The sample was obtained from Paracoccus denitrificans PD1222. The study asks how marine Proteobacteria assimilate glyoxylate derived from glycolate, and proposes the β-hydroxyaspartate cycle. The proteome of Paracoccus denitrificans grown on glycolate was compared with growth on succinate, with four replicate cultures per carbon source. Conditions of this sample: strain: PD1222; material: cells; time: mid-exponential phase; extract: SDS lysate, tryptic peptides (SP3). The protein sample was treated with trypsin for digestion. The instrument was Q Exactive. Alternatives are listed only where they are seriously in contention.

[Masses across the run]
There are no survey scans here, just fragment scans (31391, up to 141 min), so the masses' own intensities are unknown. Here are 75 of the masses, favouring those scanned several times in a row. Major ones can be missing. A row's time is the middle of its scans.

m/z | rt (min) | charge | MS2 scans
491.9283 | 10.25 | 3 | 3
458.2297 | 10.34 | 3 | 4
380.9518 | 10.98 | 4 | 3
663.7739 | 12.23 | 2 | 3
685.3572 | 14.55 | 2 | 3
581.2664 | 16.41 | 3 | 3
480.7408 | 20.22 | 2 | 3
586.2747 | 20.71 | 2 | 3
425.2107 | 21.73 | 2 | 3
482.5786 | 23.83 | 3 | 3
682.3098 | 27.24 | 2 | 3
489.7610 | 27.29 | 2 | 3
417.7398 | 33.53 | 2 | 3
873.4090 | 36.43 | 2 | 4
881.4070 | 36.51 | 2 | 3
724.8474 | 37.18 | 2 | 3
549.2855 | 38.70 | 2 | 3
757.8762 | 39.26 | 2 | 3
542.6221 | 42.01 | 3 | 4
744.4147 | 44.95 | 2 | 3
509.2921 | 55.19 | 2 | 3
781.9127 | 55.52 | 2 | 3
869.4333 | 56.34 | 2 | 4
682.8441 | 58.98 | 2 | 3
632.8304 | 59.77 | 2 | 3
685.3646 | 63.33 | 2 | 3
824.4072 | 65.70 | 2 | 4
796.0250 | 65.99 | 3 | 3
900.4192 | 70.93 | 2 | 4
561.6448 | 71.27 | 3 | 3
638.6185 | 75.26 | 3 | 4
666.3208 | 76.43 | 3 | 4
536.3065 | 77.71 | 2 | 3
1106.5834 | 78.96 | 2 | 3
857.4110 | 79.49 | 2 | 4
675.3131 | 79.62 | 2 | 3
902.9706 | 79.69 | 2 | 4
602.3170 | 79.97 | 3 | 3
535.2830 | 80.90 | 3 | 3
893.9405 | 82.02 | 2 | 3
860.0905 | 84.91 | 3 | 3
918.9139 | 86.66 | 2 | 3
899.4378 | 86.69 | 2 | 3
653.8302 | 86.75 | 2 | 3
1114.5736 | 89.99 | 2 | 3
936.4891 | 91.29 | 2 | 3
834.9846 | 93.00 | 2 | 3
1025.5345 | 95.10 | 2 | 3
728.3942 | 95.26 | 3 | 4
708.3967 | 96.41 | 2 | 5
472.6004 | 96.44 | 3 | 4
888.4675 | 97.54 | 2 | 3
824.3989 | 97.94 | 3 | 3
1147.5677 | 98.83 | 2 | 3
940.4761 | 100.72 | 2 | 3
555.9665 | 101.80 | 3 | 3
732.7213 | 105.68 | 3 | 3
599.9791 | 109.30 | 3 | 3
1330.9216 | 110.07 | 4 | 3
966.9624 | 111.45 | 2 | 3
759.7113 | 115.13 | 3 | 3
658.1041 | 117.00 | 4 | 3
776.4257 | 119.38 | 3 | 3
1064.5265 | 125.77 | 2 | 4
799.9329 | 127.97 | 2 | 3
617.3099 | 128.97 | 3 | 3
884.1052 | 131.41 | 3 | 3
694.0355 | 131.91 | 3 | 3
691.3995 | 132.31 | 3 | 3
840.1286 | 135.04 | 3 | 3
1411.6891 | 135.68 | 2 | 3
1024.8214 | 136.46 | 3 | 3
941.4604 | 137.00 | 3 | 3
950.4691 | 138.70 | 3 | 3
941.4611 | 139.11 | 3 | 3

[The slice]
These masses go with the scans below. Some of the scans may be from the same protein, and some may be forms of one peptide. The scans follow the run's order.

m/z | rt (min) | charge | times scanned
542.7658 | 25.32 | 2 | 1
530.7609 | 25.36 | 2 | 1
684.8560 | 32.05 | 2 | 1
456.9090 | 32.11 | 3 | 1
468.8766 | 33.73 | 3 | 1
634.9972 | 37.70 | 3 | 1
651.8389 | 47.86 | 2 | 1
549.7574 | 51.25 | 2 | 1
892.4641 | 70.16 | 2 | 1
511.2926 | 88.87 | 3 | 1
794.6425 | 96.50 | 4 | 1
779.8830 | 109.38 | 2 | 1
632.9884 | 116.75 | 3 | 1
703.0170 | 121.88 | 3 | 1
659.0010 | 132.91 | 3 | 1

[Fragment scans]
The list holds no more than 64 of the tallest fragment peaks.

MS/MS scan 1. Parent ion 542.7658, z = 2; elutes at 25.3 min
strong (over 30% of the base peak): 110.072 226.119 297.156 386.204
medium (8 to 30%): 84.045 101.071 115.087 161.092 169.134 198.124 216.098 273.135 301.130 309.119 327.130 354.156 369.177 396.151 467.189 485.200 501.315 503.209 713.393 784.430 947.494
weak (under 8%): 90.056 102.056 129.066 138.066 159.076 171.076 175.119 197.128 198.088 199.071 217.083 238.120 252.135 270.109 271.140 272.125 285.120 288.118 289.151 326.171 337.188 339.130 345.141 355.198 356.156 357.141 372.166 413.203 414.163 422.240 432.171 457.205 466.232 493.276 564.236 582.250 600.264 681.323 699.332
Ions assigned: imm(E-H2O) 84.045; y1 90.056; imm(Q) 101.071; a1 102.056; y2 161.092; b2-H2O 199.071; b2 217.083; y3-H2O 271.140; y3-NH3 272.125; y3 289.151; int(PQA) 297.156; b3-H2O 327.130; b3 345.141; int(SAPV) 355.198; y4-NH3 369.177; y4 386.204; b4-H2O 414.163; int(PVPQ) 422.240; b4 432.171; b5-H2O 485.200; int(PVPQA) 493.276; b5 503.209; b6-H2O 582.250; b6 600.264; b7-H2O 681.323; b7 699.332
First choice: ESQSAPVPQAA
Estimated probability: 0.99
Protein: Cobalt transporter, subunit CbtA (Pden_2525, A1B518)

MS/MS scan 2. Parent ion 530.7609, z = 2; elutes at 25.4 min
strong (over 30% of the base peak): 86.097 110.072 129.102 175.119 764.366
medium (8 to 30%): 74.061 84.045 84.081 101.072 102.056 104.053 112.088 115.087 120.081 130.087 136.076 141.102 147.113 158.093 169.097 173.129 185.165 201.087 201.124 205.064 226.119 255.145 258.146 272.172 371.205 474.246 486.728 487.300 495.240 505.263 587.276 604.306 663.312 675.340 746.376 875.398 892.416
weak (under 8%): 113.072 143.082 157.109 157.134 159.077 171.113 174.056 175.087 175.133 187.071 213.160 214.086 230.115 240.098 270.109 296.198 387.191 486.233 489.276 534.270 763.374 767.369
Ions assigned: imm(T) 74.061; imm(E-H2O) 84.045; imm(L/I) 86.097; imm(Q) 101.072; imm(E) 102.056; imm(M) 104.053; imm(R-NH3) 112.088; a2 141.102; y1-H2O 157.109; y1-NH3 158.093; b2 169.097; y1 175.119; y8-H2O++ 486.233; y8-NH3++ 486.728; y8++ 495.240; y4 534.270; y5 663.312; y6 764.366; y7-NH3 875.398; y7 892.416
First choice: APQTEMLDR
Estimated probability: 0.99
Protein: Thiamine pyrophosphate enzyme domain protein TPP-binding protein (Pden_4594, A1BAW3)

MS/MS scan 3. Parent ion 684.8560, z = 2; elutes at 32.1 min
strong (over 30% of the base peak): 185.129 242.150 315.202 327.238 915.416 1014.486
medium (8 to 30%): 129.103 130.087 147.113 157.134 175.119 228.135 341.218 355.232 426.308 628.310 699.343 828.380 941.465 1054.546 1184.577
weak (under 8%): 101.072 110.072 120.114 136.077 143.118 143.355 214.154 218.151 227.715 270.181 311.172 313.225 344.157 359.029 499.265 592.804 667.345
Ions assigned: imm(H) 110.072; y1-H2O 129.103; y1-NH3 130.087; y1 147.113; a2 157.134; b2 185.129; a3 214.154; y2 218.151; b3 242.150; int(GLV) 270.181; a4 327.238; int(AGLV) 341.218; b4 355.232; y5 499.265; y12++ 592.804; y6 628.310; y7 699.343; y8 828.380; y9 915.416; y10 1014.486; y12 1184.577
First choice: IAGLVSEAESHGAK
Estimated probability: 0.90
Protein: Succinate semialdehyde dehydrogenase (Pden_0243, A1AYL3)

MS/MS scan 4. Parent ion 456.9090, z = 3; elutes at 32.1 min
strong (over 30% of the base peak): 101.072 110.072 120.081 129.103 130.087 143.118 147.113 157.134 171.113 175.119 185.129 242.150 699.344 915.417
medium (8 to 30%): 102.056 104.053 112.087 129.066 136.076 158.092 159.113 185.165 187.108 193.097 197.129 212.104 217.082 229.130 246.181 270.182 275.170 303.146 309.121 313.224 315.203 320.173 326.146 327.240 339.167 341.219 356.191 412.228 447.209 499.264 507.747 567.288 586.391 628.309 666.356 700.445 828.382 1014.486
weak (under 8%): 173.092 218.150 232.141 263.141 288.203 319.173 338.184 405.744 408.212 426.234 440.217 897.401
The same neutral mass as scan 3, at another charge and at about the same time. Recurring here: scan 3's y1, y2, y5, y6, y7, y8, y9 and y10.
Ions assigned: int(AG-CO) 101.072; imm(E) 102.056; imm(H) 110.072; int(AG) 129.066; y1-H2O 129.103; y1-NH3 130.087; int(GL-CO) 143.118; y1 147.113; a2 157.134; int(VS-CO) 159.113; int(GL) 171.113; b2 185.129; int(VS) 187.108; int(SE) 217.082; y2 218.150; b3 242.150; int(GLV) 270.182; y3 275.170; int(AGLV) 341.219; y4 412.228; y5 499.264; y10++ 507.747; b12-H2O++ 567.288; y6 628.309; y7 699.344; y8 828.382; y9-H2O 897.401; y9 915.417; y10 1014.486
First choice: IAGLVSEAESHGAK
Estimated probability: 0.99
Protein: Succinate semialdehyde dehydrogenase (Pden_0243, A1AYL3)

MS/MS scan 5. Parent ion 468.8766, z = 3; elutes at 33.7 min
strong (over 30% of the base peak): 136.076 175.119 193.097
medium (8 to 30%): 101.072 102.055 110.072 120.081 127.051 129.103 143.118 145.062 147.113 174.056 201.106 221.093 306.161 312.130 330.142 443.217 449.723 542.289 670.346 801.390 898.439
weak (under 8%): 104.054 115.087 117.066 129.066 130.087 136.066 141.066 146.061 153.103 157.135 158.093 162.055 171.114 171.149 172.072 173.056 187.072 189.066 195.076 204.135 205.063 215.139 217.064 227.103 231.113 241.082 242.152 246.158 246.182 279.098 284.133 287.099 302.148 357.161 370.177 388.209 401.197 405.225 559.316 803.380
Ions assigned: imm(Q) 101.072; imm(M) 104.054; imm(H) 110.072; imm(Y) 136.076; int(DG-CO) 145.062; y1-NH3 158.093; int(GN) 172.072; int(DG) 173.056; y1 175.119; a2 193.097; b2 221.093; int(YD) 279.098; int(DGN) 287.099; y2 306.161; int(PMQ) 357.161; y6++ 401.197; y3 443.217; y7++ 449.723; y4 542.289; y5 670.346; y6 801.390; y7 898.439
First choice: GYDGNPMQVHMR
Estimated probability: 0.99
Protein: Globin family protein (Pden_3614, A1B837)

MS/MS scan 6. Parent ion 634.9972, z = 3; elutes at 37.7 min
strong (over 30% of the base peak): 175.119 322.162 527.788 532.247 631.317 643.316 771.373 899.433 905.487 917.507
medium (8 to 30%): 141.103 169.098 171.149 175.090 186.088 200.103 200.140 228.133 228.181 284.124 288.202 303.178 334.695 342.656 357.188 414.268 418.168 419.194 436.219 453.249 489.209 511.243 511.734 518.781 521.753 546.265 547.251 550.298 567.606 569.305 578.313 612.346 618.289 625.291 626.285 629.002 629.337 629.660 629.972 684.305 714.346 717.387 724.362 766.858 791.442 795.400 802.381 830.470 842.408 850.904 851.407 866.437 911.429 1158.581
Ions assigned: y1 175.119; int(GAG) 186.088; int(AGA) 200.103; int(VGA) 228.133; int(PGE) 284.124; y6++ 322.162; b8++ 453.249; y5 546.265; b5 550.298; y6-NH3 626.285; precursor-H2O+++ 629.002; precursor-H2O+++ isotope 629.337; y6 643.316; y7 714.346; y8 771.373; b7 791.442; y9 842.408; y10 899.433; b8 905.487
First choice: ILHGELQNVGAGAPGENAR
Estimated probability: 0.99
Protein: Thiamine pyrophosphate enzyme domain protein TPP-binding protein (Pden_4594, A1BAW3)

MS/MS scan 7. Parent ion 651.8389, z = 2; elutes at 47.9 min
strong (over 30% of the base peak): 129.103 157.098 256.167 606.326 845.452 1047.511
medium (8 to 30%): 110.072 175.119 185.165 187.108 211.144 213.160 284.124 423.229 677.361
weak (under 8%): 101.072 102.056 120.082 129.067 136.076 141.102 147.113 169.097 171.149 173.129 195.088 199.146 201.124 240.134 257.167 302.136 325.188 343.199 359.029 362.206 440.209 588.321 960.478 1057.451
Ions assigned: imm(F) 120.082; a2 129.103; int(PA-CO) 141.102; y1 147.113; b2 157.098; int(PA) 169.097; int(VV-CO) 171.149; int(VS) 187.108; int(VV) 199.146; int(PAA) 240.134; b3 256.167; int(DPA) 284.124; int(VSD) 302.136; b4-H2O 325.188; b4 343.199; y4 362.206; y9++ 423.229; b5-H2O 440.209; y6-H2O 588.321; y6 606.326; y7 677.361; y9 845.452; y10 960.478; y11 1047.511
First choice: GVVSDPAAPFGGTK
Estimated probability: 0.99
Protein: Succinate semialdehyde dehydrogenase (Pden_0243, A1AYL3)

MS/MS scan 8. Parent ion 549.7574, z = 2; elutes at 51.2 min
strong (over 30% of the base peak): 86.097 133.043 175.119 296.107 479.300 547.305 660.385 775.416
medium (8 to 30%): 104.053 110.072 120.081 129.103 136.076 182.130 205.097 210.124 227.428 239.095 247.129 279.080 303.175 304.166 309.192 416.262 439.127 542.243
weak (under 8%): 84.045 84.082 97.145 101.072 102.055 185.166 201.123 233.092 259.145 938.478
Ions assigned: imm(Q-NH3) 84.045; imm(L/I) 86.097; imm(Q) 101.072; imm(M) 104.053; a1 133.043; imm(Y) 136.076; y1 175.119; a2 296.107; y2 303.175; y3 416.262; b3 439.127; y4 547.305; y5 660.385; y6 775.416; y7 938.478
First choice: C(cam)YDLMIQR
Estimated probability: 0.99
Protein: Succinate semialdehyde dehydrogenase (Pden_0243, A1AYL3)

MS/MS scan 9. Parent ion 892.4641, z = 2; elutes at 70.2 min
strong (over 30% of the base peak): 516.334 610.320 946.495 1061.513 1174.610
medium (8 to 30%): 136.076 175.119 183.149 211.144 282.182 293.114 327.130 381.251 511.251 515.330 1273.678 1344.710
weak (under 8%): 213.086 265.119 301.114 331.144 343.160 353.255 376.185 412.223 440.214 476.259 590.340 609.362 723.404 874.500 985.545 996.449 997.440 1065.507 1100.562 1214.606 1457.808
Ions assigned: y1 175.119; int(PI-CO) 183.149; int(PI) 211.144; int(DP) 213.086; int(PIA) 282.182; b4 327.130; int(PSTG) 343.160; int(PIAV) 381.251; b5 440.214; b6 511.251; int(PIAVID) 609.362; b7 610.320; b8 723.404; y9 946.495; y10 1061.513; y11 1174.610; y12 1273.678; y13 1344.710; y14 1457.808
First choice: GGDPIAVIDPSTGNTITR
Estimated probability: 0.90
Protein: Succinate semialdehyde dehydrogenase (Pden_0243, A1AYL3)

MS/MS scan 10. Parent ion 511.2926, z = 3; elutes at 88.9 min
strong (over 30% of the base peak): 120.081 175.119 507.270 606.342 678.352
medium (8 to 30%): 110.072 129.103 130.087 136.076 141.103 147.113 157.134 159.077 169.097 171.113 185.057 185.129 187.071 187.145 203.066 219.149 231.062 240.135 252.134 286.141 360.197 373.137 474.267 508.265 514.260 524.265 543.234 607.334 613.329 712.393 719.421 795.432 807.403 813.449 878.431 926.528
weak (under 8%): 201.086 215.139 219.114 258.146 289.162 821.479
Ions assigned: imm(F) 120.081; y1 175.119; int(TI-CO) 187.145; int(TI) 215.139; int(FA) 219.114; y2 289.162; y3 360.197; y4 507.270; b4 514.260; y5 606.342; b5 613.329; b6 712.393; y6 719.421; b7-H2O 795.432; b7 813.449; b8 926.528
First choice: ERLDVVTIVFANR
Estimated probability: 0.99
Protein: Thiamine pyrophosphate enzyme domain protein TPP-binding protein (Pden_4594, A1BAW3)
Probable second peptide in the scan: DAADVAIAEGFAVER/3 at m/z 511.92, with b2 187.071; b4 373.137; y4 474.267; y6 678.352; y7 807.403; y8 878.431

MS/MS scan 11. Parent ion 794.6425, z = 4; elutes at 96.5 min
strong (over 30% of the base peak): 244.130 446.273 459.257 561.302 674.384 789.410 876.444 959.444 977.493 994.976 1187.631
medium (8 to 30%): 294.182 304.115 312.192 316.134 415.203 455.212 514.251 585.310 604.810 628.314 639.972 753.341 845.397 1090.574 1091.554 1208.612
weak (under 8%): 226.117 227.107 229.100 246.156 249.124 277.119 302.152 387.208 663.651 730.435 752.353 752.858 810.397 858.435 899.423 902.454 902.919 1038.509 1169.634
Ions assigned: int(PM) 229.100; y2 246.156; int(PLT-H2O) 294.182; int(TSD) 304.115; int(PLT) 312.192; b3 316.134; a4 387.208; b4 415.203; y4 446.273; int(PLTSD) 514.251; y5 561.302; y11-H2O++ 585.310; b6 628.314; b18+++ 639.972; b19+++ 663.651; y6 674.384; b14++ 753.341; y7 789.410; b16++ 845.397; y8-H2O 858.435; y8 876.444; b9 899.423; b18++ 959.444; y9 977.493; b19++ 994.976; y10 1090.574; y11 1187.631
First choice: SPMVNVVGDHATC(cam)HLALDAPLTSDIDSLAR
Estimated probability: 0.99
Protein: Thiamine pyrophosphate enzyme domain protein TPP-binding protein (Pden_4594, A1BAW3)

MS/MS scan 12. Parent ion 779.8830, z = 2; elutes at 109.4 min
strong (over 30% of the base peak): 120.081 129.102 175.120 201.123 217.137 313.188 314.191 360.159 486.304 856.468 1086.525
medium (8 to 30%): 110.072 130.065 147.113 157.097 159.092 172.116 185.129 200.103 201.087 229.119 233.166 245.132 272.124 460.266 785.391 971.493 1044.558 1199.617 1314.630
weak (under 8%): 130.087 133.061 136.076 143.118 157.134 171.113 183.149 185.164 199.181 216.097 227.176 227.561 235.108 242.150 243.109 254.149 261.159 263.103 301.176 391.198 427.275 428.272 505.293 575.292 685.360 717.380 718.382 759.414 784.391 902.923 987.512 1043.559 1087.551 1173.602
Ions assigned: imm(W) 159.092; y1 175.120; a2 217.137; b2 245.132; b3 360.159; y3 460.266; y4 575.292; y6 759.414; y7 856.468; y8 971.493; y9 1086.525; y11 1314.630
First choice: MLDLDDPALDWVR
Estimated probability: 0.99
Protein: Thiamine pyrophosphate enzyme domain protein TPP-binding protein (Pden_4594, A1BAW3)

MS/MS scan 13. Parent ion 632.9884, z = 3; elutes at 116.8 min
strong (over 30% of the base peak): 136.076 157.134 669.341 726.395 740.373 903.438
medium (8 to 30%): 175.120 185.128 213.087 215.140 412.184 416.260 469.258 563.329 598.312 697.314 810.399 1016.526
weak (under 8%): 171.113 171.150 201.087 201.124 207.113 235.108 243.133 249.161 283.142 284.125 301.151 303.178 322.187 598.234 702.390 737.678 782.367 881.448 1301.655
Ions assigned: imm(Y) 136.076; a2 157.134; y1 175.120; b2 185.128; int(AE) 201.087; int(YA-CO) 207.113; int(PD) 213.087; int(YA) 235.108; int(PDA) 284.125; y2 322.187; int(PDAQ) 412.184; y3 469.258; y5 669.341; y6 740.373; b8 782.367; b9 881.448; y7 903.438; y8 1016.526; y11 1301.655
First choice: ALPDAQGEVLYAAEFFR
Estimated probability: 0.99
Protein: Succinate semialdehyde dehydrogenase (Pden_0243, A1AYL3)

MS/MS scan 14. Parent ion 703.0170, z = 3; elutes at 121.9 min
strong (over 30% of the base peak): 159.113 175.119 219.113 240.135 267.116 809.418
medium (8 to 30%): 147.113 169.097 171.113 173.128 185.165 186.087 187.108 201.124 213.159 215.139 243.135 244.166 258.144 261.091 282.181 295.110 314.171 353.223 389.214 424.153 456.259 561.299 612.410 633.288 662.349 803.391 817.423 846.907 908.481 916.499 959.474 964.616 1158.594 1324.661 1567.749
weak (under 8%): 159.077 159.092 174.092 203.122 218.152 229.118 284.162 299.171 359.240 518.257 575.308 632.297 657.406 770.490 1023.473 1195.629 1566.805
Ions assigned: y1 175.119; b2 186.087; y3 359.240; y4-H2O 456.259; y5 561.299; y6 662.349; y7 809.418; y8 908.481; y10 1158.594
First choice: ANSTEYGLISYVFTSDLAR
Estimated probability: 0.90
Protein: Succinate semialdehyde dehydrogenase (Pden_0243, A1AYL3)

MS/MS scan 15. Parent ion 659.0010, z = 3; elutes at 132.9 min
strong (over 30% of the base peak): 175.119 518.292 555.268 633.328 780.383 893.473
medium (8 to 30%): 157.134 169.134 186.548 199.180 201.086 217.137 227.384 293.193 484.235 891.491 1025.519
Ions assigned: y1 175.119; b4 484.235; y4 518.292; b5 555.268; y5 633.328; y6 780.383; y7 893.473
First choice: AQHFAPWLMLFDETLR
Estimated probability: 0.90
Protein: Globin family protein (Pden_3614, A1B837)

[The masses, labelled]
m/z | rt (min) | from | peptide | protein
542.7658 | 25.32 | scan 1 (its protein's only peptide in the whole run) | ESQSAPVPQAA | Cobalt transporter, subunit CbtA (A1B518) (rests on one peptide)
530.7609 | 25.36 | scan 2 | APQTEMLDR | Thiamine pyrophosphate enzyme domain protein TPP-binding protein (A1BAW3)
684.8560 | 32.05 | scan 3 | IAGLVSEAESHGAK | Succinate semialdehyde dehydrogenase (A1AYL3)
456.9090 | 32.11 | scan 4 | IAGLVSEAESHGAK | Succinate semialdehyde dehydrogenase (A1AYL3)
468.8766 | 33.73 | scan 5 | GYDGNPMQVHMR | Globin family protein (A1B837)
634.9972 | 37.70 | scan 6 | ILHGELQNVGAGAPGENAR | Thiamine pyrophosphate enzyme domain protein TPP-binding protein (A1BAW3)
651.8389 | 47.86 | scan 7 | GVVSDPAAPFGGTK | Succinate semialdehyde dehydrogenase (A1AYL3)
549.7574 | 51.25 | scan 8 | C(cam)YDLMIQR | Succinate semialdehyde dehydrogenase (A1AYL3)
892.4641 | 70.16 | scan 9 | GGDPIAVIDPSTGNTITR | Succinate semialdehyde dehydrogenase (A1AYL3)
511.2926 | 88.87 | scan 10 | ERLDVVTIVFANR | Thiamine pyrophosphate enzyme domain protein TPP-binding protein (A1BAW3)
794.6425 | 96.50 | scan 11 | SPMVNVVGDHATC(cam)HLALDAPLTSDIDSLAR | Thiamine pyrophosphate enzyme domain protein TPP-binding protein (A1BAW3)
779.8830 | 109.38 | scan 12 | MLDLDDPALDWVR | Thiamine pyrophosphate enzyme domain protein TPP-binding protein (A1BAW3)
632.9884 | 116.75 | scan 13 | ALPDAQGEVLYAAEFFR | Succinate semialdehyde dehydrogenase (A1AYL3)
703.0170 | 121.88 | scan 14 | ANSTEYGLISYVFTSDLAR | Succinate semialdehyde dehydrogenase (A1AYL3)
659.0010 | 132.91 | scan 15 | AQHFAPWLMLFDETLR | Globin family protein (A1B837)

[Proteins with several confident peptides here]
- Scans 2, 6, 10, 11 and 12: 5 peptides of Thiamine pyrophosphate enzyme domain protein TPP-binding protein (Pden_4594, A1BAW3). These scans cover residues 91-120, 212-220, 428-440, 444-462 and 464-476 of its 514 residues.
- Scans 3, 4, 7, 8, 9, 13 and 14: 6 peptides of Succinate semialdehyde dehydrogenase (Pden_0243, A1AYL3). These scans cover residues 33-50, 88-95, 110-126, 350-363, 417-435 and 453-466 of its 492 residues.
- Scans 5 and 15: 2 peptides of Globin family protein (Pden_3614, A1B837). These scans cover residues 68-79 and 85-100 of its 140 residues.